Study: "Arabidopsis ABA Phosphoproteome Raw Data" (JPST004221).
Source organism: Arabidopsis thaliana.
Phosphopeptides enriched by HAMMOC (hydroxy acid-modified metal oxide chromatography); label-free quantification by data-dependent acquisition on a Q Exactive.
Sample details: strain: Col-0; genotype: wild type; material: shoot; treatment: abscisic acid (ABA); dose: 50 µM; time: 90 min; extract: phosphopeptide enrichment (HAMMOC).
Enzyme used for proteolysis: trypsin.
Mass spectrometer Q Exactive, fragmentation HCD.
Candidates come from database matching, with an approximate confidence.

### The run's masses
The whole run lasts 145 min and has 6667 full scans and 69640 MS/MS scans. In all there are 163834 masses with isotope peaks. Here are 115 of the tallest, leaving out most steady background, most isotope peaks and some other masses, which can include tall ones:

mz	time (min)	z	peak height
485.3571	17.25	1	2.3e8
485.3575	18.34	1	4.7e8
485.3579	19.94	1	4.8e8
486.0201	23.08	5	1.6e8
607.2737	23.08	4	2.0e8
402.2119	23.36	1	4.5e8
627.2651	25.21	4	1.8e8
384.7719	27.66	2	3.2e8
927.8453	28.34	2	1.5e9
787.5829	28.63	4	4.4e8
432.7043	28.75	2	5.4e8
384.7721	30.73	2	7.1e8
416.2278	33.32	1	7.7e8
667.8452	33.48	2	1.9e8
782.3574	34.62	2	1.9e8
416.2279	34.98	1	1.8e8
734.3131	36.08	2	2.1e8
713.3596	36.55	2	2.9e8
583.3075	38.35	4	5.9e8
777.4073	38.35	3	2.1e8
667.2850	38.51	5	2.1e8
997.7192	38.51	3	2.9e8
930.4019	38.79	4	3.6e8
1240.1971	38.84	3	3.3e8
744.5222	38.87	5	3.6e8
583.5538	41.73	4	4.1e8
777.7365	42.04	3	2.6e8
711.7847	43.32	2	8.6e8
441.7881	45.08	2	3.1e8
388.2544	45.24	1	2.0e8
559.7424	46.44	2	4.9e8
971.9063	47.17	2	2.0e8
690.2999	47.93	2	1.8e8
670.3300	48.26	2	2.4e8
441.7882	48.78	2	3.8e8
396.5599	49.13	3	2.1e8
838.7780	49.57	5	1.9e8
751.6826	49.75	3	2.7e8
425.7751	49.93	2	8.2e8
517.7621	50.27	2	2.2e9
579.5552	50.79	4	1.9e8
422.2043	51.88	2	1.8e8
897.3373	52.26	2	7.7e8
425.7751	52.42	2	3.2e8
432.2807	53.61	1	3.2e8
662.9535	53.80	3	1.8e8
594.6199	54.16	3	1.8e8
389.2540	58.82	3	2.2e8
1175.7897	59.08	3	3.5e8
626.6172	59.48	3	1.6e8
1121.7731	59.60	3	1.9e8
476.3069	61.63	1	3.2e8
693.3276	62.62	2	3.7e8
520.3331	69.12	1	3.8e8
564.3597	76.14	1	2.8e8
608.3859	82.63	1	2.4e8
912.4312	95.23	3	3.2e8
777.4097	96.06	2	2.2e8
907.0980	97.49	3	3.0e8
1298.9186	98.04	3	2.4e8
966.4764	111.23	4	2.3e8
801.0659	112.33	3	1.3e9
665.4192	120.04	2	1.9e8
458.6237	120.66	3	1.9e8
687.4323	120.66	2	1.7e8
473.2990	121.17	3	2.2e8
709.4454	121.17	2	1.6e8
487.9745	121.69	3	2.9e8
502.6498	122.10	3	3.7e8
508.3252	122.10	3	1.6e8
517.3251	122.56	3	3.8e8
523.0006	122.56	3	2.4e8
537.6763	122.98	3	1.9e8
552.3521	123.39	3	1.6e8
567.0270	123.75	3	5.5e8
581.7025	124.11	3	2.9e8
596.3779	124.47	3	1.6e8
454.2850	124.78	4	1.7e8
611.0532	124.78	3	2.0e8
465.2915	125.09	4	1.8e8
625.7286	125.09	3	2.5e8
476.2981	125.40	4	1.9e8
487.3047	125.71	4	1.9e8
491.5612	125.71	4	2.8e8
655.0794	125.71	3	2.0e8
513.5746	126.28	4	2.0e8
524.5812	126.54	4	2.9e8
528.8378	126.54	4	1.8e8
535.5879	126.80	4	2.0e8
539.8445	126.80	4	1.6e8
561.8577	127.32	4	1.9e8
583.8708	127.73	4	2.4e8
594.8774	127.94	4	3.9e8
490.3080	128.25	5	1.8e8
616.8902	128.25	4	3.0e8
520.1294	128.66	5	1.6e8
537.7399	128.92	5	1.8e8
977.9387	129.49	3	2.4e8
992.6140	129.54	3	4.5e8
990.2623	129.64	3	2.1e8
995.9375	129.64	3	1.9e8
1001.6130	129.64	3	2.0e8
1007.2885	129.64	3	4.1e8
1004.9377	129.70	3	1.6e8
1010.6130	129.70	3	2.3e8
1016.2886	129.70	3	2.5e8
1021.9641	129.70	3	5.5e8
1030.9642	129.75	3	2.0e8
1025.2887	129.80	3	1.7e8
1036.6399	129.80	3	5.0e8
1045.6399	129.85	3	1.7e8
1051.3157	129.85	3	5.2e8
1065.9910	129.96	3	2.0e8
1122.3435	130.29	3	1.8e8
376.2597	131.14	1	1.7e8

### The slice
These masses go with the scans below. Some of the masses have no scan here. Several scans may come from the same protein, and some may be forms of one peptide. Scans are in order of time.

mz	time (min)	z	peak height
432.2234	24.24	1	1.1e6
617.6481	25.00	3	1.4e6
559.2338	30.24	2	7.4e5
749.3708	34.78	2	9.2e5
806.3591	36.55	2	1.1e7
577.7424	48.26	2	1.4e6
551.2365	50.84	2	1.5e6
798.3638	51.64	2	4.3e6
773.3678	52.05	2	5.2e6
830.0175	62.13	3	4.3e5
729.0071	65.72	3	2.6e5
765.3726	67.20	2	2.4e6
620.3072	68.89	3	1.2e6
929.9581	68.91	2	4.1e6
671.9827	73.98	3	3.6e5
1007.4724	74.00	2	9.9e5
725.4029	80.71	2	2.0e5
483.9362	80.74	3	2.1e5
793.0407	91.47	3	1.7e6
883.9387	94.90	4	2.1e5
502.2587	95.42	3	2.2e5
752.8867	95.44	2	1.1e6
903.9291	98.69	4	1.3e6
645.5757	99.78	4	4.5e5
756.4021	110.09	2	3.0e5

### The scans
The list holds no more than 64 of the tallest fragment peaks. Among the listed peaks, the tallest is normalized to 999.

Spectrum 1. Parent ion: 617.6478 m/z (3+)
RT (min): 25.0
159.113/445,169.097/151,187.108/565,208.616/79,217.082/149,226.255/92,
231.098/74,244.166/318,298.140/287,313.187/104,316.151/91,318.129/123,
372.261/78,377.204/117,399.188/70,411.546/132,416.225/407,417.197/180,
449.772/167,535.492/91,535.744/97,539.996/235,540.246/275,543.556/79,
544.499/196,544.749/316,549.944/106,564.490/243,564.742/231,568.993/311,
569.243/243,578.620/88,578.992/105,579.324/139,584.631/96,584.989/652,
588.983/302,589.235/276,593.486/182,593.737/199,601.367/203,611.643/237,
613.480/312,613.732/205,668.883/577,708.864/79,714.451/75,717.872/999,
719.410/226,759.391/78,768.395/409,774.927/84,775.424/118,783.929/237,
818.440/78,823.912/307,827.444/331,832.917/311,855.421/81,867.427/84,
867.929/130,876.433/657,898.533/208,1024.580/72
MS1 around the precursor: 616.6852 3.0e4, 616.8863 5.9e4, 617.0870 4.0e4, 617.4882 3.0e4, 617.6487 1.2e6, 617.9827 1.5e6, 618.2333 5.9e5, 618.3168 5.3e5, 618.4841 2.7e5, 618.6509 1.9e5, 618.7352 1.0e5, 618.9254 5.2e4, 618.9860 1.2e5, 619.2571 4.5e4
Best match: VSETPSKGS[+79.9663]PSLTQKPK, probability 85% or VSETPS[+79.9663]KGSPSLTQKPK, probability 10%
Positional isomers that this scan does not fully resolve.
Source protein: Protein RRP6-like 1 (RRP6L1, Q0WVE8)
What each peak is, assuming the first: 159.113 a2, 169.097 b2-H2O, 187.108 b2, 217.082 internal SE, 231.098 internal ET, 244.166 y2, 298.140 b3-H2O, 313.187 internal PSK, 316.151 b3, 318.129 internal SET, 372.261 y3, 399.188 b4-H2O, 417.197 b4, 449.772 y8++, 569.243 b11++, 584.989 p-H3PO4+++, 601.367 y5, 611.643 p-H2O+++, 668.883 y13-H3PO4++, 708.864 y13-H2O++, 714.451 y6, 717.872 y13++, 719.410 y14-H3PO4++, 759.391 y14-H2O++, 768.395 y14++, 783.929 y15-H3PO4++, 823.912 y15-H2O++, 827.444 y16-H3PO4++, 832.917 y15++, 855.421 b9-H3PO4, 867.427 y16-H2O++, 867.929 y16-H2O++ iso1, 876.433 y16++, 898.533 y8, 1024.580 y10-H3PO4

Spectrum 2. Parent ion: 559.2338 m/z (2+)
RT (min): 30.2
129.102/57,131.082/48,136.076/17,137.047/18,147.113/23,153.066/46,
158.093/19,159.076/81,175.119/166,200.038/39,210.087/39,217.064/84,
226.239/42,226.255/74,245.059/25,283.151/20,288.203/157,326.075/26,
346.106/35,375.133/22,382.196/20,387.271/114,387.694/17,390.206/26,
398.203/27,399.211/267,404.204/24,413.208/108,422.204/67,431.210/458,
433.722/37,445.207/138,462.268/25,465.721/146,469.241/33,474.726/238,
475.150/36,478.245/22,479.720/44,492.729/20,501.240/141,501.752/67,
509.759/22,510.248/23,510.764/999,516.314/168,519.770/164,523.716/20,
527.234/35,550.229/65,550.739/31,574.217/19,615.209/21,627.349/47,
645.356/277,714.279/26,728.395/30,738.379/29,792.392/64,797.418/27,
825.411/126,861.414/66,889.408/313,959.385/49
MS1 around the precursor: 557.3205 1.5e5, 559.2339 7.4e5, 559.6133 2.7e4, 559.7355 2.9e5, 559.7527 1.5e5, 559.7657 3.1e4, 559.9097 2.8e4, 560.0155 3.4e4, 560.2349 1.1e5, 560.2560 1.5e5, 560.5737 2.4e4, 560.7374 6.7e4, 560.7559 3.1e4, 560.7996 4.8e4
Best match: ASS[+79.9663]M[+15.9949]EEVLR, probability 99%
Source protein: Glycerate dehydrogenase HPR, peroxisomal (HPR, Q9C9W5)
What each peak is: 131.082 a2, 158.093 y1-NH3, 159.076 b2, 175.119 y1, 288.203 y2, 326.075 b3, 375.133 b4-H3PO4, 387.271 y3, 387.694 y6-H2O++, 431.210 y7-H3PO4++, 474.726 y8-H3PO4++, 510.248 p-H3PO4++, 516.314 y4, 523.716 y8++, 527.234 p-CH4SO++, 550.229 p-H2O++, 627.349 y5-H2O, 645.356 y5, 728.395 y6-CH4SO, 792.392 y6, 861.414 y7-H3PO4, 959.385 y7

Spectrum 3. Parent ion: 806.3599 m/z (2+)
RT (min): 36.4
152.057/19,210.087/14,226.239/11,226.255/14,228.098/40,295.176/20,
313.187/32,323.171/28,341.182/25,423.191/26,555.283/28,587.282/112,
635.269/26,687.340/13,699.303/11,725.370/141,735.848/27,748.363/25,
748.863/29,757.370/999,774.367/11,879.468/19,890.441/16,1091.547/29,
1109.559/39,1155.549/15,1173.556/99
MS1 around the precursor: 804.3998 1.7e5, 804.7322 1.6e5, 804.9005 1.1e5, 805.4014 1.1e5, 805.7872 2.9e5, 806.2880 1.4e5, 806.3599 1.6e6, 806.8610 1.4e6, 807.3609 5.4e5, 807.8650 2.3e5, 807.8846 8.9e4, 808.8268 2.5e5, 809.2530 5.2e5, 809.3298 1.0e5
Best match: AS[+79.9663]SIPADRVPDM[+15.9949]EK, probability 80% or ASS[+79.9663]IPADRVPDM[+15.9949]EK, probability 5%
Positional isomers that this scan does not fully resolve.
Source protein: Cytochrome b6-f complex iron-sulfur subunit, chloroplastic (petC, Q9ZR03)
What each peak is, assuming the first: 228.098 b3-H3PO4, 341.182 b4-H3PO4, 423.191 y3, 555.283 y10-CH4SO++, 587.282 y10++, 635.269 y5, 687.340 y12++, 757.370 p-H3PO4++, 879.468 b9-H3PO4, 890.441 y7, 1091.547 b11-H3PO4, 1109.559 y10-CH4SO, 1155.549 y10-H2O, 1173.556 y10

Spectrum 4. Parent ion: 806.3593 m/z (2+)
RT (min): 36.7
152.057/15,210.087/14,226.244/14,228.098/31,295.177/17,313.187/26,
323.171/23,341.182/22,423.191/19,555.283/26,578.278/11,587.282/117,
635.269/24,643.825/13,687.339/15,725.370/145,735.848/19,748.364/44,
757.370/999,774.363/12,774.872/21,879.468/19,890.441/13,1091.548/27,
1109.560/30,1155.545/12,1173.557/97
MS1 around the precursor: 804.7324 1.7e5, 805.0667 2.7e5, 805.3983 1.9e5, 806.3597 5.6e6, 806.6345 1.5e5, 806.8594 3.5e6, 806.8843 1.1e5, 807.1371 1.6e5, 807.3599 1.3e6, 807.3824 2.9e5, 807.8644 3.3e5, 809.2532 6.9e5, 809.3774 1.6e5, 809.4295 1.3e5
Best match: AS[+79.9663]SIPADRVPDM[+15.9949]EK, probability 80% or ASS[+79.9663]IPADRVPDM[+15.9949]EK, probability 10%
Positional isomers that this scan does not fully resolve.
Source protein: Cytochrome b6-f complex iron-sulfur subunit, chloroplastic (petC, Q9ZR03)
What each peak is, assuming the first: 228.098 b3-H3PO4, 341.182 b4-H3PO4, 423.191 y3, 555.283 y10-CH4SO++, 578.278 y10-H2O++, 587.282 y10++, 635.269 y5, 643.825 y11++, 687.339 y12++, 757.370 p-H3PO4++, 774.363 p-CH4SO++, 879.468 b9-H3PO4, 890.441 y7, 1091.548 b11-H3PO4, 1109.560 y10-CH4SO, 1155.545 y10-H2O, 1173.557 y10

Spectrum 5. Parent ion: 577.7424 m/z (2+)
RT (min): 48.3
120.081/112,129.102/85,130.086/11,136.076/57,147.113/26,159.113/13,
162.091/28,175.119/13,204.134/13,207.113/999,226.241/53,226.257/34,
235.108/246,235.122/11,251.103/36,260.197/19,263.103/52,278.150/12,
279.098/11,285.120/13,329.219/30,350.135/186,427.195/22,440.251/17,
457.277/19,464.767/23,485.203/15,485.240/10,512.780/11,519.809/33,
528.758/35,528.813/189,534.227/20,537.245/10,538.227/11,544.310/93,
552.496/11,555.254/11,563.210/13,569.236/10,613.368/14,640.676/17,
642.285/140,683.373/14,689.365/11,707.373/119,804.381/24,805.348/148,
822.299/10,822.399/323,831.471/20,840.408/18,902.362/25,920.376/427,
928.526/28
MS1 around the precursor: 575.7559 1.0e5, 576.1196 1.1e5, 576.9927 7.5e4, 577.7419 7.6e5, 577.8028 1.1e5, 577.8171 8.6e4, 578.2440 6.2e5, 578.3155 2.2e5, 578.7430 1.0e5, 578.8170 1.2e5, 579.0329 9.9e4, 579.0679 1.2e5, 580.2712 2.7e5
Best match: SFDYSQS[+79.9663]LK, probability 99%
Source protein: Phytochrome D (PHYD, P42497) (or a close relative)
What each peak is: 120.081 immonium F, 129.102 y1-H2O, 130.086 y1-NH3, 136.076 immonium Y, 147.113 y1, 207.113 a2, 235.108 b2, 251.103 internal YS, 260.197 y2, 263.103 internal FD, 279.098 internal DY, 329.219 y3-H3PO4, 350.135 b3, 427.195 y3, 457.277 y4-H3PO4, 485.240 y8-H3PO4++, 528.758 p-H3PO4++, 534.227 y8++, 537.245 y4-H2O, 538.227 y4-NH3, 544.310 y5-H3PO4, 555.254 y4, 642.285 y5, 707.373 y6-H3PO4, 805.348 y6, 822.399 y7-H3PO4, 902.362 y7-H2O, 920.376 y7

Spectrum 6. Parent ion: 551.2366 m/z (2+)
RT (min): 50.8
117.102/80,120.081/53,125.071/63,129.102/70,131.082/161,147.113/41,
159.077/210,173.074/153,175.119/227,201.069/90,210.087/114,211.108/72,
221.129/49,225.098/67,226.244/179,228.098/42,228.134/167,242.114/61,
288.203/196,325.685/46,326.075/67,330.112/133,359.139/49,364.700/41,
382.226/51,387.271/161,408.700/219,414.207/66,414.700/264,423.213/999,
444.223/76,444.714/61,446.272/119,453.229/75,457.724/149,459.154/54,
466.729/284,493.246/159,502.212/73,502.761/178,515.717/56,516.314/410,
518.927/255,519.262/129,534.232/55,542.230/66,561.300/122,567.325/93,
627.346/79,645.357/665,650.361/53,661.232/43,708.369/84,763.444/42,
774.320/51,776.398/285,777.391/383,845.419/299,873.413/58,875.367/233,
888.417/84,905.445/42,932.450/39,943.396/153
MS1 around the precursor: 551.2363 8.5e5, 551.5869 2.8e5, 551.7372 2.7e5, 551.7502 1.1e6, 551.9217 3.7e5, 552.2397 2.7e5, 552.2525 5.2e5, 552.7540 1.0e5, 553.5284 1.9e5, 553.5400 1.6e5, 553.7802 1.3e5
Compared with scan 2, this peptide measures about 15.99 Da lighter. The peaks in common include scan 2's b2, b3, y1, y2, y3, y4 and y5. Shifted by that mass, divided by the ion's charge: scan 2's y6 to 776.398, y7 to 943.396, y8++ to 515.717.
Best match: ASS[+79.9663]MEEVLR, probability 99%
Source protein: Glycerate dehydrogenase HPR, peroxisomal (HPR, Q9C9W5)
What each peak is: 131.082 a2, 159.077 b2, 175.119 y1, 228.098 b3-H3PO4, 288.203 y2, 326.075 b3, 359.139 b4-H3PO4, 387.271 y3, 423.213 y7-H3PO4++, 466.729 y8-H3PO4++, 515.717 y8++, 516.314 y4, 542.230 p-H2O++, 627.346 y5-H2O, 645.357 y5, 776.398 y6, 845.419 y7-H3PO4, 932.450 y8-H3PO4, 943.396 y7

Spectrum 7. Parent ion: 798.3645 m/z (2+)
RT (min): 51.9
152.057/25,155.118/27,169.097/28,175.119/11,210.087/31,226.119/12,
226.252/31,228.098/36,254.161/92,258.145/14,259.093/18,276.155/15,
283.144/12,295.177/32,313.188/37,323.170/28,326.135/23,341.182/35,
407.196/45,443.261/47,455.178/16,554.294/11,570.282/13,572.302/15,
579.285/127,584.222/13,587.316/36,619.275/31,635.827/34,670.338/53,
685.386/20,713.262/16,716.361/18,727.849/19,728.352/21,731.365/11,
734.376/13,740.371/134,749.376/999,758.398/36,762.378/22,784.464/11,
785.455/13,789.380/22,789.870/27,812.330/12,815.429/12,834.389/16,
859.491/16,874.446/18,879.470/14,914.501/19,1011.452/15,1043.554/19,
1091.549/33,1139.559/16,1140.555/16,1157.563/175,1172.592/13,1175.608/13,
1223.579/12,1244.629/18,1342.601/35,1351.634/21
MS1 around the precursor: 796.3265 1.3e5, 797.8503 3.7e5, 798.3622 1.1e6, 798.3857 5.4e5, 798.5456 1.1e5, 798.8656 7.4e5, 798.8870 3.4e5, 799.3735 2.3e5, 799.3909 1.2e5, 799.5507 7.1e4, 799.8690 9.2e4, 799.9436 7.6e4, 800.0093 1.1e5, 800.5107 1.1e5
Best match: ASS[+79.9663]IPADRVPDMEK, probability 95%
Source protein: Cytochrome b6-f complex iron-sulfur subunit, chloroplastic (petC, Q9ZR03)
What each peak is: 169.097 internal PA, 228.098 b3-H3PO4, 258.145 y2-H2O, 276.155 y2, 341.182 b4-H3PO4, 407.196 y3, 570.282 y10-H2O++, 579.285 y10++, 619.275 y5, 635.827 y11++, 670.338 y12-H3PO4++, 749.376 p-H3PO4++, 874.446 y7, 879.470 b9-H3PO4, 1091.549 b11-H3PO4, 1139.559 y10-H2O, 1140.555 y10-H2O iso1, 1157.563 y10, 1351.634 b13-H3PO4

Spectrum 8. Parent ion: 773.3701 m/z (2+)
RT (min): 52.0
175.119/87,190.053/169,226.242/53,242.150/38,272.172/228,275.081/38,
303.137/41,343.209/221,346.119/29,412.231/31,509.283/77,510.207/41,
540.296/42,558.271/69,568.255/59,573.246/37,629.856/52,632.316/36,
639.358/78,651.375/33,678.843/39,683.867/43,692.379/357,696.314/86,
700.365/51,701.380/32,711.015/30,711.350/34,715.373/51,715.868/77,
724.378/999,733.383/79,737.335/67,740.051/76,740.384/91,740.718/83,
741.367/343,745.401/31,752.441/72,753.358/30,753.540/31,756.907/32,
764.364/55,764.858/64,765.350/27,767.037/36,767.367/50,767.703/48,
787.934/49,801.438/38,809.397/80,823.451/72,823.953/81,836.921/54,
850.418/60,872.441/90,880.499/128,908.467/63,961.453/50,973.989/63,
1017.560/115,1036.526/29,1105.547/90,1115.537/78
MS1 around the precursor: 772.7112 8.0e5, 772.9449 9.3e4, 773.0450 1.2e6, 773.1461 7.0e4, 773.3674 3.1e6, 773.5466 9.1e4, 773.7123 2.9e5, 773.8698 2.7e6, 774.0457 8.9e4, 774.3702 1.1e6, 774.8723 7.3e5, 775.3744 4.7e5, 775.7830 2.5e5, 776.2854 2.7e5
Best match: [+42.0106]-M[+15.9949]LQHQIVQS[+79.9663]PAR, probability 99%
Source protein: Mediator of RNA polymerase II transcription subunit 4 (MED4, Q9LZ00)
What each peak is: 175.119 y1, 190.053 b1, 242.150 internal LQ, 303.137 b2, 343.209 y3, 412.231 y4-H3PO4, 509.283 y9-H3PO4++, 510.207 y4, 558.271 y9++, 568.255 b4, 629.856 y11-H3PO4++, 632.316 b5-CH4SO, 639.358 y6-H3PO4, 678.843 y11++, 696.314 b5, 724.378 p-H3PO4++, 737.335 y6, 741.367 p-CH4SO++, 745.401 b6-CH4SO, 752.441 y7-H3PO4, 764.364 p-H2O++, 764.858 p-NH3++, 809.397 b6, 850.418 y7, 880.499 y8-H3PO4, 908.467 b7, 961.453 y8-NH3, 1017.560 y9-H3PO4, 1036.526 b8, 1105.547 b9-H3PO4, 1115.537 y9

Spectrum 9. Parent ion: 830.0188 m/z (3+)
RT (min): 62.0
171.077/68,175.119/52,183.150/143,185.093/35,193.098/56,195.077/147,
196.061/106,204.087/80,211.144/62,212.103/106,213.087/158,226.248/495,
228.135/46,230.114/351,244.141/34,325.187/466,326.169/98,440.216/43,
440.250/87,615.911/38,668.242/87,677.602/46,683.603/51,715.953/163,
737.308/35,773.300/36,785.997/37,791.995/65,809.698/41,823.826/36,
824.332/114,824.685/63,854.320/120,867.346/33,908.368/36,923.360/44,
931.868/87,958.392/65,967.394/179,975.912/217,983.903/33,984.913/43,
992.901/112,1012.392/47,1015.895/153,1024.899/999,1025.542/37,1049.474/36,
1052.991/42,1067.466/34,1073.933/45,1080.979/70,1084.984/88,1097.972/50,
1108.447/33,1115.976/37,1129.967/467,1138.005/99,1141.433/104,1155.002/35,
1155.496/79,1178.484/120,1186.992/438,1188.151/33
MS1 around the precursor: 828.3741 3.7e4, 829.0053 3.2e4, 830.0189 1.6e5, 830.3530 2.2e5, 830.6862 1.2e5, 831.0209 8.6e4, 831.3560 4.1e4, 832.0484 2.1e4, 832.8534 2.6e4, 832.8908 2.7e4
Best match: SRS[+79.9663]QEWSAEKEM[+15.9949]TSEADPLNP, probability 90% or S[+79.9663]RSQEWSAEKEM[+15.9949]TSEADPLNP, probability 5%
Positional isomers that this scan does not fully resolve.
Source protein: Molybdate-anion transporter (Q9SGV0)
What each peak is, assuming the first: 183.150 internal PL-CO, 211.144 internal PL, 212.103 y2-H2O, 213.087 y2-NH3, 228.135 internal LN, 230.114 y2, 244.141 b2, 325.187 y3-H2O, 326.169 y3-NH3, 440.216 internal DPLN, 440.250 y4, 668.242 b5, 773.300 b12++, 823.826 b13++, 854.320 b6, 867.346 b14++, 923.360 b15-NH3++, 931.868 b15++, 967.394 b16++, 975.912 b17-H3PO4++, 1012.392 b8, 1015.895 b17-H2O++, 1024.899 b17++, 1080.979 b19-H3PO4++, 1129.967 b19++, 1138.005 b20-H3PO4++, 1141.433 b9, 1178.484 b20-NH3++, 1186.992 b20++

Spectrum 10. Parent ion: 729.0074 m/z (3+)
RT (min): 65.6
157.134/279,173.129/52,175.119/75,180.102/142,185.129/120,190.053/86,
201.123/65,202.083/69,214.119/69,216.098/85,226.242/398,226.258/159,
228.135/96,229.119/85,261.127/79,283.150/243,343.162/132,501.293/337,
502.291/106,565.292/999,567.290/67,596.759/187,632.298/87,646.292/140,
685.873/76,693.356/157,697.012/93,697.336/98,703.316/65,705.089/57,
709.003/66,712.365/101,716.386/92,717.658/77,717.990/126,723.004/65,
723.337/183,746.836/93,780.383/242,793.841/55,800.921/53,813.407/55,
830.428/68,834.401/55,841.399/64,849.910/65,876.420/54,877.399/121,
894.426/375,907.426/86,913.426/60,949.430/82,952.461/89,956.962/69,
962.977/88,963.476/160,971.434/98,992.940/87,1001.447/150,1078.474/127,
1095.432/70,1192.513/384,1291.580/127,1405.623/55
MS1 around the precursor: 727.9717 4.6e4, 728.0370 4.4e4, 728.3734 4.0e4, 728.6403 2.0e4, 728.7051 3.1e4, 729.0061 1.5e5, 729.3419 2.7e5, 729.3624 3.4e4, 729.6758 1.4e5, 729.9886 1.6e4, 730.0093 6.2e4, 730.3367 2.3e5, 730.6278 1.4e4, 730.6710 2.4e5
Best match: LNNPWNLES[+79.9663]RTTNRMMK, probability 35% or LNNPWNLESRT[+79.9663]TNRMMK, probability 20%
Positional isomers that this scan does not fully resolve.
Source protein: CP12 domain-containing protein (C24_LOCUS16500, A0A5S9XNB6), if the peptide is right
What each peak is, assuming the first: 228.135 b2, 261.127 y2-NH3, 283.150 y4++, 565.292 y4, 703.316 b11++, 723.004 p-H2O+++, 723.337 p-NH3+++, 780.383 y6, 963.476 b8-H2O, 1405.623 b11

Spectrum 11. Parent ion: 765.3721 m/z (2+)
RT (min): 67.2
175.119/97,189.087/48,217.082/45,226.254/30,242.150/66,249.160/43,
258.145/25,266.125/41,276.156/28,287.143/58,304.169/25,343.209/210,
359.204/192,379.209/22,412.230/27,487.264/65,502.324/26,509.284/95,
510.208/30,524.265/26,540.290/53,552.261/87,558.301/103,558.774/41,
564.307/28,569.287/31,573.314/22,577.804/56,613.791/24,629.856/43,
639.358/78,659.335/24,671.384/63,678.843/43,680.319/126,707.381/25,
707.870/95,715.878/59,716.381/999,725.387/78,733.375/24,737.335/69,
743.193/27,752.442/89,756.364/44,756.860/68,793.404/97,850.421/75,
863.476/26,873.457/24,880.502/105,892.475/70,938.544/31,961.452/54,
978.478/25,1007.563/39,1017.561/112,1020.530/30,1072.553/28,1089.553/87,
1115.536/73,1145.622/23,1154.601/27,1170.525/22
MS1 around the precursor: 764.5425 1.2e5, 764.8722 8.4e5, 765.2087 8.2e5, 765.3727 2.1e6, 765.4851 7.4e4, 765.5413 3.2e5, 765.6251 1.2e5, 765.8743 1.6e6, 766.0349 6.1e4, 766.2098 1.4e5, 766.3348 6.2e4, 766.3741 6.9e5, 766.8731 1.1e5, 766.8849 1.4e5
Compared with scan 8, this peptide measures about 16.00 Da lighter. Recurring here: that scan's y1, y3, y4, y6, y7, y9 and y11++. Moved by the same mass: scan 8's b2 to 287.143, b4 to 552.261, b5 to 680.319, b6 to 793.404, b7 to 892.475.
Best match: [+42.0106]-MLQHQIVQS[+79.9663]PAR, probability 99%
Source protein: Mediator of RNA polymerase II transcription subunit 4 (MED4, Q9LZ00)
What each peak is: 175.119 y1, 242.150 internal LQ, 266.125 internal QH, 287.143 b2, 343.209 y3, 379.209 internal LQH, 412.230 y4-H3PO4, 509.284 y9-H3PO4++, 510.208 y4, 524.265 a4, 540.290 y5-H3PO4, 552.261 b4, 573.314 y10-H3PO4++, 613.791 y10-NH3++, 629.856 y11-H3PO4++, 639.358 y6-H3PO4, 678.843 y11++, 680.319 b5, 716.381 p-H3PO4++, 737.335 y6, 752.442 y7-H3PO4, 756.364 p-H2O++, 756.860 p-NH3++, 793.404 b6, 850.421 y7, 880.502 y8-H3PO4, 892.475 b7, 961.452 y8-NH3, 978.478 y8, 1017.561 y9-H3PO4, 1020.530 b8, 1089.553 b9-H3PO4, 1115.536 y9, 1145.622 y10-H3PO4

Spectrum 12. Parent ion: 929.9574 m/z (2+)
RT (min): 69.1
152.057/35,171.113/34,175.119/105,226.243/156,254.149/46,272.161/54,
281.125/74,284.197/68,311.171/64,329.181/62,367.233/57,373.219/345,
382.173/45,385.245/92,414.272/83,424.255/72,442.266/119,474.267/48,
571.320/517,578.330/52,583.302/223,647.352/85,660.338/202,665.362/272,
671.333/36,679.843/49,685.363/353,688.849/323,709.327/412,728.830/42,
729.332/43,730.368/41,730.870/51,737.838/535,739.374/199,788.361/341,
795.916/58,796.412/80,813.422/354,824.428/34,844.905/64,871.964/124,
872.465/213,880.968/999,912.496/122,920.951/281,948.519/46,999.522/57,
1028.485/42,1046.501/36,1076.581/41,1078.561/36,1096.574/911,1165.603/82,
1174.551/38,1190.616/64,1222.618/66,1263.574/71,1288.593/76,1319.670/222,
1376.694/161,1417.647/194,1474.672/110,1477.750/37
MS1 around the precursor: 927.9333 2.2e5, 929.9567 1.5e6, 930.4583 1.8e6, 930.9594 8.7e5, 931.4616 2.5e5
Best match: LGLTGPGS[+79.9663]PSVQNPTPTR, probability 99%
Source protein: Mediator of RNA polymerase II transcription subunit 4 (MED4, Q9LZ00)
What each peak is: 171.113 b2, 175.119 y1, 254.149 internal GLT-H2O, 272.161 internal GLT, 284.197 b3, 329.181 internal GLTG, 367.233 b4-H2O, 373.219 y3, 385.245 b4, 414.272 a5, 424.255 b5-H2O, 442.266 b5, 474.267 y4, 571.320 y5, 578.330 b7-H2O, 583.302 y11-H3PO4++, 660.338 y13-H3PO4++, 665.362 b8-H3PO4, 685.363 y6, 688.849 y14-H3PO4++, 709.327 y13++, 728.830 y14-H2O++, 729.332 y14-NH3++, 737.838 y14++, 739.374 y15-H3PO4++, 788.361 y15++, 795.916 y16-H3PO4++, 796.412 y16-H3PO4++ iso1, 813.422 y7, 824.428 y17-H3PO4++, 844.905 y16++, 880.968 p-H3PO4++, 912.496 y8, 920.951 p-H2O++, 948.519 b11-H3PO4, 999.522 y9, 1028.485 b11-H2O, 1046.501 b11, 1076.581 b12-H3PO4, 1078.561 y10-H2O, 1096.574 y10, 1165.603 y11-H3PO4, 1174.551 b12, 1190.616 b13-H3PO4, 1222.618 y12-H3PO4, 1263.574 y11, 1288.593 b13, 1319.670 y13-H3PO4, 1376.694 y14-H3PO4, 1417.647 y13, 1474.672 y14, 1477.750 y15-H3PO4

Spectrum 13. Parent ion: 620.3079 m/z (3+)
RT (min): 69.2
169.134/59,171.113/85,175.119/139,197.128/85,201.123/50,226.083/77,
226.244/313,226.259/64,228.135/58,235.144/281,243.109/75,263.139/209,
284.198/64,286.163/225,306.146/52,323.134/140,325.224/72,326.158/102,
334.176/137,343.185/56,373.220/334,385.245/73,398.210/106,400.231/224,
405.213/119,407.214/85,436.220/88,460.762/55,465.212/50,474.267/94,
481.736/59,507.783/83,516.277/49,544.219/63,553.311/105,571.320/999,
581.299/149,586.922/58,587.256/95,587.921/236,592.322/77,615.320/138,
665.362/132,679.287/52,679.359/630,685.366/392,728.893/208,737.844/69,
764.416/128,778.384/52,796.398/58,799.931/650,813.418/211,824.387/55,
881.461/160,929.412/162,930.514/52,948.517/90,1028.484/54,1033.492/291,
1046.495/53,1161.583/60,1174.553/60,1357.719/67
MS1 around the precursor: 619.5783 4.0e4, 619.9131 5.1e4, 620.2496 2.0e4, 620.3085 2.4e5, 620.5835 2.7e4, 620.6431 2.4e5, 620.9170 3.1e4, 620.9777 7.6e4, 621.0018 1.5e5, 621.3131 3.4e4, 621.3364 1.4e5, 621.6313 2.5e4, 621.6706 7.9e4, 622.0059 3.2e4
The same neutral mass as scan 12, at another charge and at about the same time. The peaks in common include scan 12's b12, y1, y3, y4, y5, y6, y7 and y14++.
Best match: LGLTGPGS[+79.9663]PSVQNPTPTR, probability 95%
Source protein: Mediator of RNA polymerase II transcription subunit 4 (MED4, Q9LZ00)
What each peak is: 171.113 b2, 175.119 y1, 228.135 internal VQ, 243.109 internal QN, 284.198 b3, 286.163 y5++, 334.176 y6-H2O++, 343.185 y6++, 373.220 y3, 385.245 b4, 398.210 y7-H2O++, 407.214 y7++, 474.267 y4, 553.311 y5-H2O, 571.320 y5, 665.362 b8-H3PO4, 685.366 y6, 737.844 y14++, 796.398 y7-NH3, 813.418 y7, 929.412 b10-H2O, 948.517 b11-H3PO4, 1028.484 b11-H2O, 1046.495 b11, 1174.553 b12
Likely co-fragmented peptide: VYAAVPVKPSDAFPNASK (3+), giving 263.139 b2, 405.213 b4, 516.277 y5, 1033.492 y10, 1357.719 y13

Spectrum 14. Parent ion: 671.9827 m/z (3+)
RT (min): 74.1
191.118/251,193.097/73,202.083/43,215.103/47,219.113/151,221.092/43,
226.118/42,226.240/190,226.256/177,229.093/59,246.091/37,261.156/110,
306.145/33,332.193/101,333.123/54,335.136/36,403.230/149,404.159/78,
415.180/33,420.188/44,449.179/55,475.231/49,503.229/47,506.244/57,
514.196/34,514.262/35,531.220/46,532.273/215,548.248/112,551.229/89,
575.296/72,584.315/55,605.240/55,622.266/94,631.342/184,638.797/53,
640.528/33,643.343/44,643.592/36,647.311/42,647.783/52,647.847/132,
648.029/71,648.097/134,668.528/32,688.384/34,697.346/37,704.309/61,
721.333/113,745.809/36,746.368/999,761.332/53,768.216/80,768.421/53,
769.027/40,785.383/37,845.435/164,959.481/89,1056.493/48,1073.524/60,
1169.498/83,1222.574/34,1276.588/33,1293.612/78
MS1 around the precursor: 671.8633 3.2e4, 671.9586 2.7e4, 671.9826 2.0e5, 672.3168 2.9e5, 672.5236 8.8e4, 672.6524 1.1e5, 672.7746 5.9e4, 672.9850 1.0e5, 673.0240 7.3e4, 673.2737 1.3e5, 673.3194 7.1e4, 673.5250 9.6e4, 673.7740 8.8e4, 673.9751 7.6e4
Best match: AFSNMAVGYNNVDVEAANK, probability 99%
Source protein: Glycerate dehydrogenase HPR, peroxisomal (HPR, Q9C9W5)
What each peak is: 191.118 a2, 193.097 internal GY-CO, 202.083 internal SN, 215.103 internal VD, 219.113 b2, 221.092 internal GY, 229.093 internal NN, 246.091 internal NM, 261.156 y2, 306.145 b3, 332.193 y3, 333.123 internal SNM, 335.136 internal GYN, 403.230 y4, 404.159 internal SNMA, 415.180 internal DVEA, 420.188 b4, 449.179 internal GYNN, 514.262 y5-H2O, 532.273 y5, 551.229 b5, 605.240 b6-NH3, 622.266 b6, 631.342 y6, 638.797 y12-NH3++, 647.311 y12++, 704.309 b7-NH3, 721.333 b7, 746.368 y7, 761.332 b8-NH3, 845.435 y8, 959.481 y9, 1056.493 y10-NH3, 1073.524 y10, 1169.498 b11, 1276.588 y12-NH3, 1293.612 y12

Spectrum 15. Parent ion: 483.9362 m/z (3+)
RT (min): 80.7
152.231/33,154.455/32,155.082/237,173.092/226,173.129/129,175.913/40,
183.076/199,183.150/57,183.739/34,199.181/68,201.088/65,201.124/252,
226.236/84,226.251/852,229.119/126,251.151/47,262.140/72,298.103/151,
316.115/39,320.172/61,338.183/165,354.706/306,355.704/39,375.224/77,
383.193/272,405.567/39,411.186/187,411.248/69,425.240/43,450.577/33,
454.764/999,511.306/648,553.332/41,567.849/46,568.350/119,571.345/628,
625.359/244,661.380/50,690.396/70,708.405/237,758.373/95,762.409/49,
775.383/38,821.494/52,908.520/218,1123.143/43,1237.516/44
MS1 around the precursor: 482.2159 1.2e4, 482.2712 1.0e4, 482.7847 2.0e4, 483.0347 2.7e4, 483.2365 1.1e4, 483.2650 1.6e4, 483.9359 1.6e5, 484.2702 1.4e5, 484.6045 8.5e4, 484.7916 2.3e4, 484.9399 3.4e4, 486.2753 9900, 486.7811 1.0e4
Best match: EADLISLHPVLDK, probability 99%
Source protein: Glycerate dehydrogenase HPR, peroxisomal (HPR, Q9C9W5)
What each peak is: 173.092 a2, 173.129 internal IS-CO, 183.076 b2-H2O, 201.088 b2, 201.124 internal IS, 229.119 internal DL, 251.151 internal LH, 262.140 y2, 298.103 b3-H2O, 316.115 b3, 320.172 internal SLH-H2O, 338.183 internal SLH, 354.706 y6++, 375.224 y3, 411.186 b4-H2O, 411.248 y7++, 425.240 internal PVLD, 454.764 y8++, 511.306 y9++, 553.332 y5-H2O, 567.849 y10++, 571.345 y5, 625.359 y11++, 690.396 y6-H2O, 708.405 y6, 821.494 y7, 908.520 y8

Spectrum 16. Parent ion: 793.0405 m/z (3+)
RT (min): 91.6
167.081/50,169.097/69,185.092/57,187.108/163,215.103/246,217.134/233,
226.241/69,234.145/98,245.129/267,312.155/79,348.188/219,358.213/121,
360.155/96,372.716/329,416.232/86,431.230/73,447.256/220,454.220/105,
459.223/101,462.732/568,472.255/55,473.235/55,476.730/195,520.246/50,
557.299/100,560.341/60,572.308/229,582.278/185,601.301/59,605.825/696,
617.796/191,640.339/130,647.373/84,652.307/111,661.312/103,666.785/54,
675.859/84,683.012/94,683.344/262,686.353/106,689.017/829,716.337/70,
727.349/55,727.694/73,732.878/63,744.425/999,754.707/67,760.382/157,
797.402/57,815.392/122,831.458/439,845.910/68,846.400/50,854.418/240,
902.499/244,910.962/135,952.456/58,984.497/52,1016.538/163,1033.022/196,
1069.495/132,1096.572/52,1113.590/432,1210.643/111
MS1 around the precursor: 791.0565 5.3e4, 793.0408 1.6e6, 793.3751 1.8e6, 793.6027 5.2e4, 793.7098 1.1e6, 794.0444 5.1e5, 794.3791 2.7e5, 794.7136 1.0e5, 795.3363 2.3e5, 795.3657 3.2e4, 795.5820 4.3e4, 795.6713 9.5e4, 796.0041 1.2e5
Best match: VDPFLNENAS[+79.9663]PPNASPSIVNSK, probability 99%
Source protein: Glycerate dehydrogenase HPR, peroxisomal (HPR, Q9C9W5)
What each peak is: 167.081 internal SP-H2O, 185.092 internal SP, 187.108 a2, 215.103 b2, 217.134 internal PF-CO, 234.145 y2, 245.129 internal PF, 312.155 b3, 348.188 y3, 358.213 internal PFL, 360.155 internal DPF, 372.716 y7++, 416.232 y8++, 431.230 a4, 447.256 y4, 459.223 b4, 472.255 internal PFLN, 557.299 y11++, 560.341 y5, 572.308 b5, 601.301 internal PFLNE, 605.825 y12++, 640.339 y13-H3PO4++, 647.373 y6, 675.859 y14-H3PO4++, 686.353 b6, 716.337 y14-NH3++, 732.878 y15-H3PO4++, 744.425 y7, 760.382 p-H3PO4+++, 797.402 y16-H3PO4++, 815.392 b7, 831.458 y8, 854.418 y17-H3PO4++, 902.499 y9, 910.962 y18-H3PO4++, 984.497 y19-H3PO4++, 1016.538 y10, 1033.022 y20-H3PO4++, 1069.495 b10-H3PO4, 1096.572 y11-NH3, 1113.590 y11, 1210.643 y12

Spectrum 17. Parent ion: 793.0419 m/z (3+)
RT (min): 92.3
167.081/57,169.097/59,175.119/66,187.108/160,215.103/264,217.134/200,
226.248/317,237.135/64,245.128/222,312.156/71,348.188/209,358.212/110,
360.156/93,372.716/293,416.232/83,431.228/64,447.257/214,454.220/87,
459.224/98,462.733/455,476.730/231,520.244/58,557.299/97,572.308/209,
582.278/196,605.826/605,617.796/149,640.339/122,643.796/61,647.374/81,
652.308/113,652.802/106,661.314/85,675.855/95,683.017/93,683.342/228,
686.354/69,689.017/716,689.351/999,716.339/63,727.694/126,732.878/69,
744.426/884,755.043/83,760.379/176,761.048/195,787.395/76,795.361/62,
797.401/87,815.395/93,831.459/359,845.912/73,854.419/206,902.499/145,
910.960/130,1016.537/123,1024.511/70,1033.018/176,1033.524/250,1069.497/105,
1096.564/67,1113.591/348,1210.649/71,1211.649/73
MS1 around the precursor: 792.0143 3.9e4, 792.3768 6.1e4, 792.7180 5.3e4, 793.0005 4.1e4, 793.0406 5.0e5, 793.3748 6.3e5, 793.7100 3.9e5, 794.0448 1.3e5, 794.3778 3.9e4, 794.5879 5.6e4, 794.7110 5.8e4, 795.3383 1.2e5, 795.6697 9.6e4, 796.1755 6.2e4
The same precursor as scan 16. Shared peaks include that scan's y8, y8++, y9, y10, y11, y11++, y12 and y12++.
Best match: VDPFLNENAS[+79.9663]PPNASPSIVNSK, probability 99%
Source protein: Glycerate dehydrogenase HPR, peroxisomal (HPR, Q9C9W5)
What each peak is: 187.108 a2, 215.103 b2, 217.134 internal PF-CO, 245.128 internal PF, 312.156 b3, 348.188 y3, 358.212 internal PFL, 360.156 internal DPF, 372.716 y7++, 416.232 y8++, 431.228 a4, 447.257 y4, 459.224 b4, 557.299 y11++, 572.308 b5, 605.826 y12++, 640.339 y13-H3PO4++, 647.374 y6, 675.855 y14-H3PO4++, 686.354 b6, 732.878 y15-H3PO4++, 744.426 y7, 760.379 p-H3PO4+++, 787.395 a7, 797.401 y16-H3PO4++, 815.395 b7, 831.459 y8, 854.419 y17-H3PO4++, 902.499 y9, 910.960 y18-H3PO4++, 1016.537 y10, 1033.018 y20-H3PO4++, 1033.524 y20-H3PO4++ iso1, 1069.497 b10-H3PO4, 1096.564 y11-NH3, 1113.591 y11, 1210.649 y12, 1211.649 y12 iso1

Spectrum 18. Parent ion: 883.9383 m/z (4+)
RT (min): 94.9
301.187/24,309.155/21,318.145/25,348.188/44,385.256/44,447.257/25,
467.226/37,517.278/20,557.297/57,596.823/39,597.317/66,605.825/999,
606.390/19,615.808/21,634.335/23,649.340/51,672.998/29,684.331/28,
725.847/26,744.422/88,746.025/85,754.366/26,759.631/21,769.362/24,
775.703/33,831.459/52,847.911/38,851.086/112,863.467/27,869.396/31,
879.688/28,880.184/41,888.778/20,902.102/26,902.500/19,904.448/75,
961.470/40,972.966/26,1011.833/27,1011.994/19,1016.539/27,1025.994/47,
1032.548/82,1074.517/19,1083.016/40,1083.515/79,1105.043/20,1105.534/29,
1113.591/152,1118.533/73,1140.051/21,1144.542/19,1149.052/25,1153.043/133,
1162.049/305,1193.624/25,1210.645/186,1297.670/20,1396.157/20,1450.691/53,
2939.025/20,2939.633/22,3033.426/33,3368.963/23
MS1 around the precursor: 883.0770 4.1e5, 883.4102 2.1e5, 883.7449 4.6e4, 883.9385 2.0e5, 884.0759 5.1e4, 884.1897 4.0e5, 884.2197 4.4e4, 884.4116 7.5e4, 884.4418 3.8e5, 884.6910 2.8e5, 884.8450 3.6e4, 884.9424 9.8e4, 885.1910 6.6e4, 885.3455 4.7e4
Compared with scan 17, the neutral mass is about 1155.62 Da heavier. Shared peaks include that scan's y7, y8, y9, y10, y11, y11++, y12 and y12++.
Best match: GYPIWHDPNRVDPFLNENASPPNASPSIVNSK, probability 99%
Source protein: Glycerate dehydrogenase HPR, peroxisomal (HPR, Q9C9W5)
What each peak is: 309.155 internal PPN, 318.145 b3, 348.188 y3, 447.257 y4, 467.226 internal PPNAS, 557.297 y11++, 596.823 y12-H2O++, 597.317 y12-NH3++, 605.825 y12++, 649.340 y13++, 684.331 b17+++, 725.847 b12++, 744.422 y7, 746.025 b19+++, 754.366 b6, 831.459 y8, 847.911 b14++, 869.396 b7, 879.688 p-NH3++++, 888.778 y25+++, 902.500 y9, 904.448 b15++, 961.470 b16++, 1016.539 y10, 1025.994 b17++, 1083.016 b18++, 1083.515 b18++ iso1, 1113.591 y11, 1118.533 b19++, 1153.043 b20-H2O++, 1162.049 b20++, 1193.624 y12-NH3, 1210.645 y12, 1297.670 y13, 1450.691 b12

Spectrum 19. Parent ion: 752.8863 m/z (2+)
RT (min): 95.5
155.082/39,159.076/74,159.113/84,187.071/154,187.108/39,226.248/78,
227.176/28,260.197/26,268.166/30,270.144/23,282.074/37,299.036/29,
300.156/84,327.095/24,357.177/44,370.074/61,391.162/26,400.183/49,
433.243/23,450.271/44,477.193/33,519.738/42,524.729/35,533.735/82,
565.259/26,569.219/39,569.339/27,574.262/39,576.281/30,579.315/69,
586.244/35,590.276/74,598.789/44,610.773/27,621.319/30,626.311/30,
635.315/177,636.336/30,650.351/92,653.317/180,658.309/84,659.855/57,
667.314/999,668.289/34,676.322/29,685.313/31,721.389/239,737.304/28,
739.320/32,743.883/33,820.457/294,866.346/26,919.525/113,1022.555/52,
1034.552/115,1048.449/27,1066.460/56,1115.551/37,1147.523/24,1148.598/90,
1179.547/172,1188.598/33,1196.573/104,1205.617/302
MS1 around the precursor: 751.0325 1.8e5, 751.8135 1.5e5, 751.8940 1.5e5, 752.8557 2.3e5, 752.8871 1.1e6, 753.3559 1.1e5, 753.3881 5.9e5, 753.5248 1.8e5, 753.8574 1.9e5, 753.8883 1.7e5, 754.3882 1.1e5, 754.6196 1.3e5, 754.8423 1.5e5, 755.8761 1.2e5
Best match: DALGNDVVAAEW[+3.9949]LK, probability 90%
Source protein: Cytochrome b6-f complex iron-sulfur subunit, chloroplastic (petC, Q9ZR03)
What each peak is: 159.076 a2, 187.071 b2, 260.197 y2, 300.156 b3, 357.177 b4, 391.162 internal AEW[+3.9949], 400.183 internal LGND, 433.243 y3-NH3, 450.271 y3, 569.219 b6-NH3, 579.315 y4, 586.244 b6, 650.351 y5, 659.855 y12++, 668.289 b7-NH3, 685.313 b7, 721.389 y6, 743.883 p-H2O++, 820.457 y7, 919.525 y8, 1034.552 y9, 1148.598 y10, 1188.598 y11-NH3, 1205.617 y11

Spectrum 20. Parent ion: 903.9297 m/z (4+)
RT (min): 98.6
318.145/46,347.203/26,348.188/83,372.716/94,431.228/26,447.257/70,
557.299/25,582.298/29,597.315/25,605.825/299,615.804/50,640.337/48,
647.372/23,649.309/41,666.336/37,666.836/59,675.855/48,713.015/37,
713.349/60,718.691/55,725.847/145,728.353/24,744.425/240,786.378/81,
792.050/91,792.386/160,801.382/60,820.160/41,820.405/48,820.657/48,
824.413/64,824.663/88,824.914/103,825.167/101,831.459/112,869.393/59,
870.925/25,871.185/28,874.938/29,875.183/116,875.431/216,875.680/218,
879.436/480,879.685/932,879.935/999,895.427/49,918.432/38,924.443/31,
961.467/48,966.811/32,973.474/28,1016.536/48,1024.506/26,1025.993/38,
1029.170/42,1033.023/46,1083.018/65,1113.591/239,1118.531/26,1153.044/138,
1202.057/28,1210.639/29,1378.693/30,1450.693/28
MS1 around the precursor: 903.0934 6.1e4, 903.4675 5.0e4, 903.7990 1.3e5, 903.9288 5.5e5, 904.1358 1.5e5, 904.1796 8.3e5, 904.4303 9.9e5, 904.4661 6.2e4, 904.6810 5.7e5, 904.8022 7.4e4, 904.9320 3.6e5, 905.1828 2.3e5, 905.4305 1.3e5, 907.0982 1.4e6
Compared with scan 18, the neutral mass is about 79.97 Da heavier. Recurring here: that scan's y4, y7, y8, y10, y11, y11++, y12 and y12++.
Best match: GYPIWHDPNRVDPFLNENAS[+79.9663]PPNASPSIVNSK, probability 99%
Source protein: Glycerate dehydrogenase HPR, peroxisomal (HPR, Q9C9W5)
What each peak is: 318.145 b3, 348.188 y3, 372.716 y7++, 431.228 b4, 447.257 y4, 557.299 y11++, 582.298 internal PNRVD, 597.315 y12-NH3++, 605.825 y12++, 640.337 y13-H3PO4++, 647.372 y6, 649.309 internal PIWHD, 675.855 y14-H3PO4++, 725.847 b12++, 744.425 y7, 831.459 y8, 869.393 b7, 879.436 p-H3PO4++++, 879.685 p-H3PO4++++ iso1, 879.935 p-H3PO4++++ iso2, 961.467 b16++, 1016.536 y10, 1025.993 b17++, 1033.023 y20-H3PO4++, 1083.018 b18++, 1113.591 y11, 1118.531 b19++, 1153.044 b20-H3PO4++, 1210.639 y12, 1450.693 b12

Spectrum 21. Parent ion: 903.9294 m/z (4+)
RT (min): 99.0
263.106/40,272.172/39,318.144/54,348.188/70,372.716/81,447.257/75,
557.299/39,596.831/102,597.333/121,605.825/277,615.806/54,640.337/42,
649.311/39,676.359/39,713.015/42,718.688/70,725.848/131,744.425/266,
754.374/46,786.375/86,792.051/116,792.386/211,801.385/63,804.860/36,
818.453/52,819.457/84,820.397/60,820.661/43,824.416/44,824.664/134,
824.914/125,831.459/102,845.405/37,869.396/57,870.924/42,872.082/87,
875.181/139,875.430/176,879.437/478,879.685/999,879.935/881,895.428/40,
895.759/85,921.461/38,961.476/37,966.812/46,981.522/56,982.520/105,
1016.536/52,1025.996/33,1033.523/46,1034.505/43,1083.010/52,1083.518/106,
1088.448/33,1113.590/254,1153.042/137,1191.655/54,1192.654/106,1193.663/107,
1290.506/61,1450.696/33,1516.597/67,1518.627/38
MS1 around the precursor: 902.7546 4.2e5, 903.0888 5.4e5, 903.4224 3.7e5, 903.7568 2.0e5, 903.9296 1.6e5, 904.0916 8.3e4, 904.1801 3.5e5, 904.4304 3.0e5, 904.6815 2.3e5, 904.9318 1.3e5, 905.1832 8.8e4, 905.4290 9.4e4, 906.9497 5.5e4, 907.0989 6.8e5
The same precursor as scan 20 and at about the same time. Shared peaks include scan 20's y4, y7, y7++, y8, y10, y11, y11++ and y12++.
Best match: GYPIWHDPNRVDPFLNENAS[+79.9663]PPNASPSIVNSK, probability 90%
Source protein: Glycerate dehydrogenase HPR, peroxisomal (HPR, Q9C9W5)
What each peak is: 318.144 b3, 348.188 y3, 372.716 y7++, 447.257 y4, 557.299 y11++, 605.825 y12++, 640.337 y13-H3PO4++, 649.311 internal PIWHD, 725.848 b12++, 744.425 y7, 754.374 b6, 831.459 y8, 869.396 b7, 879.437 p-H3PO4++++, 879.685 p-H3PO4++++ iso1, 879.935 p-H3PO4++++ iso2, 961.476 b16++, 1016.536 y10, 1025.996 b17++, 1083.010 b18++, 1083.518 b18++ iso1, 1113.590 y11, 1153.042 b20-H3PO4++, 1450.696 b12

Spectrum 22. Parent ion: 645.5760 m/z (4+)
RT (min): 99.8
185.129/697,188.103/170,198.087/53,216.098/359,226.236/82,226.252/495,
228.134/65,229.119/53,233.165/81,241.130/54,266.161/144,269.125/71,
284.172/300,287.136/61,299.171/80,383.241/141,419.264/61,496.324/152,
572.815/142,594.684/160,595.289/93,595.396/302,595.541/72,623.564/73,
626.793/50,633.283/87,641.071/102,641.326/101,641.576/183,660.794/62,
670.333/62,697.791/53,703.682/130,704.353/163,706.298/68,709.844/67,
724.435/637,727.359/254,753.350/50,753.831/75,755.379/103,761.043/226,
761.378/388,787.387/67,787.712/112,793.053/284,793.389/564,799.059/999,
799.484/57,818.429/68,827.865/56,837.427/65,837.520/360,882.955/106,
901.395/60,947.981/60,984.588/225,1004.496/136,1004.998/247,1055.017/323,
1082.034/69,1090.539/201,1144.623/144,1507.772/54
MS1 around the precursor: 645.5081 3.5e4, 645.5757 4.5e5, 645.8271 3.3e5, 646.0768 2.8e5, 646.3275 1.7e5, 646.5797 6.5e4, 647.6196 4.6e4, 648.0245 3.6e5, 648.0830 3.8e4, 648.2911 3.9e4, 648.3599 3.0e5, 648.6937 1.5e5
Best match: AINTATNEEKESFC[+57.0215]FIEVIVHK, probability 99%
Source protein: Pyruvate decarboxylase 2 (PDC2, Q9FFT4)
What each peak is: 185.129 b2, 188.103 internal NT-CO, 198.087 internal NT-H2O, 216.098 internal NT, 228.134 internal IN, 229.119 internal EV, 266.161 y2-H2O, 269.125 internal NTA-H2O, 284.172 y2, 287.136 internal NTA, 299.171 b3, 383.241 y3, 419.264 y7++, 496.324 y4, 572.815 y9++, 595.396 y5, 641.071 p-H2O++++, 641.326 p-NH3++++, 641.576 p-NH3++++ iso1, 703.682 y17+++, 724.435 y6, 727.359 y18+++, 761.043 y19+++, 761.378 y19+++ iso1, 799.059 y20+++, 818.429 y13++, 837.520 y7, 882.955 y14++, 984.588 y8, 1004.496 y16++, 1004.998 y16++ iso1, 1055.017 y17++, 1082.034 y18-NH3++, 1090.539 y18++, 1144.623 y9, 1507.772 y12

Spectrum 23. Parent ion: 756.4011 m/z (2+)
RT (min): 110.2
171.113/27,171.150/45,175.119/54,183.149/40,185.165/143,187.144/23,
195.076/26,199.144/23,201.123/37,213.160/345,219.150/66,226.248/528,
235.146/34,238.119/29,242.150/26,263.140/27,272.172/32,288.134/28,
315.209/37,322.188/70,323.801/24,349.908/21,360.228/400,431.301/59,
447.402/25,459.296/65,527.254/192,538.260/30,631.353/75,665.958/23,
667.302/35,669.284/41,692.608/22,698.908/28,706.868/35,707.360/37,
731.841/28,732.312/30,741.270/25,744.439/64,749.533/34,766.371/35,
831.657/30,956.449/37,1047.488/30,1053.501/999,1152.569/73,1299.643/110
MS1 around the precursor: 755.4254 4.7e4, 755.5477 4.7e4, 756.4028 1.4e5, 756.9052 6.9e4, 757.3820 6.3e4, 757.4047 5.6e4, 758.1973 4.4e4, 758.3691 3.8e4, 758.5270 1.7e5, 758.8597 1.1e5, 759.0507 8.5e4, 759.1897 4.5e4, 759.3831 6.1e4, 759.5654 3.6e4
Best match: VLFVPW[+3.9949]VETDFR, probability 90%
Source protein: Cytochrome b6-f complex iron-sulfur subunit, chloroplastic (petC, Q9ZR03)
What each peak is: 175.119 y1, 185.165 a2, 213.160 b2, 288.134 internal PW[+3.9949], 322.188 y2, 360.228 b3, 431.301 a4, 459.296 b4, 527.254 y8++, 538.260 y4, 667.302 y5, 706.868 y11++, 766.371 y6, 956.449 y7, 1053.501 y8, 1152.569 y9, 1299.643 y10

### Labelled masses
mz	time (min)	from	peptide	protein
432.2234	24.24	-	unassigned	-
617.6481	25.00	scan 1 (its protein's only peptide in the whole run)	VSETPSKGS[+79.9663]PSLTQKPK (site uncertain)	RRP6L1 (rests on one peptide)
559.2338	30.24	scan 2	ASS[+79.9663]M[+15.9949]EEVLR	HPR
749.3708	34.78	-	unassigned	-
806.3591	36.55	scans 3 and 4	AS[+79.9663]SIPADRVPDM[+15.9949]EK (site uncertain)	petC
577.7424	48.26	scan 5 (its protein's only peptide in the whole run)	SFDYSQS[+79.9663]LK	PHYD (or a close relative) (rests on one peptide)
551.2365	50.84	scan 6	ASS[+79.9663]MEEVLR	HPR
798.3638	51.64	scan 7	ASS[+79.9663]IPADRVPDMEK	petC
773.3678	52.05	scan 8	[+42.0106]-M[+15.9949]LQHQIVQS[+79.9663]PAR	MED4
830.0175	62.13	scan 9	SRS[+79.9663]QEWSAEKEM[+15.9949]TSEADPLNP (site uncertain)	Molybdate-anion transporter (Q9SGV0)
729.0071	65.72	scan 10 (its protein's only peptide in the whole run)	LNNPWNLES[+79.9663]RTTNRMMK (only a guess)	CP12 domain-containing protein (A0A5S9XNB6), if the peptide is right (rests on one peptide)
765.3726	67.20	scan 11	[+42.0106]-MLQHQIVQS[+79.9663]PAR	MED4
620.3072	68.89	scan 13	LGLTGPGS[+79.9663]PSVQNPTPTR	MED4
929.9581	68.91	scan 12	LGLTGPGS[+79.9663]PSVQNPTPTR	MED4
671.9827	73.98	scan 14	AFSNMAVGYNNVDVEAANK	HPR
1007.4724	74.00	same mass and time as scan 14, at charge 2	AFSNMAVGYNNVDVEAANK	HPR
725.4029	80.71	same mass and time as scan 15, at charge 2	EADLISLHPVLDK	HPR
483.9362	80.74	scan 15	EADLISLHPVLDK	HPR
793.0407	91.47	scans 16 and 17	VDPFLNENAS[+79.9663]PPNASPSIVNSK	HPR
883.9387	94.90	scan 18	GYPIWHDPNRVDPFLNENASPPNASPSIVNSK	HPR
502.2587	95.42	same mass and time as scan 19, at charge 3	DALGNDVVAAEW[+3.9949]LK	petC
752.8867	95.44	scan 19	DALGNDVVAAEW[+3.9949]LK	petC
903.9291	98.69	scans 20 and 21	GYPIWHDPNRVDPFLNENAS[+79.9663]PPNASPSIVNSK	HPR
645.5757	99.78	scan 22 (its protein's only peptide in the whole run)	AINTATNEEKESFC[+57.0215]FIEVIVHK	PDC2 (rests on one peptide)
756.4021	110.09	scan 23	VLFVPW[+3.9949]VETDFR	petC

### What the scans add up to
- Scans 2, 6, 14, 15, 16, 17, 18, 20 and 21: 5 peptides of Glycerate dehydrogenase HPR, peroxisomal (HPR, Q9C9W5). These scans cover residues 89-107, 227-248 and 346-377 of its 386 residues.
- Scans 3, 4, 7, 19 and 23: 3 peptides of Cytochrome b6-f complex iron-sulfur subunit, chloroplastic (petC, Q9ZR03). These scans cover residues 51-64, 107-120 and 210-221 of its 229 residues.
- Scans 8, 11, 12 and 13: 2 peptides of Mediator of RNA polymerase II transcription subunit 4 (MED4, Q9LZ00). These scans cover residues 1-30 of its 426 residues.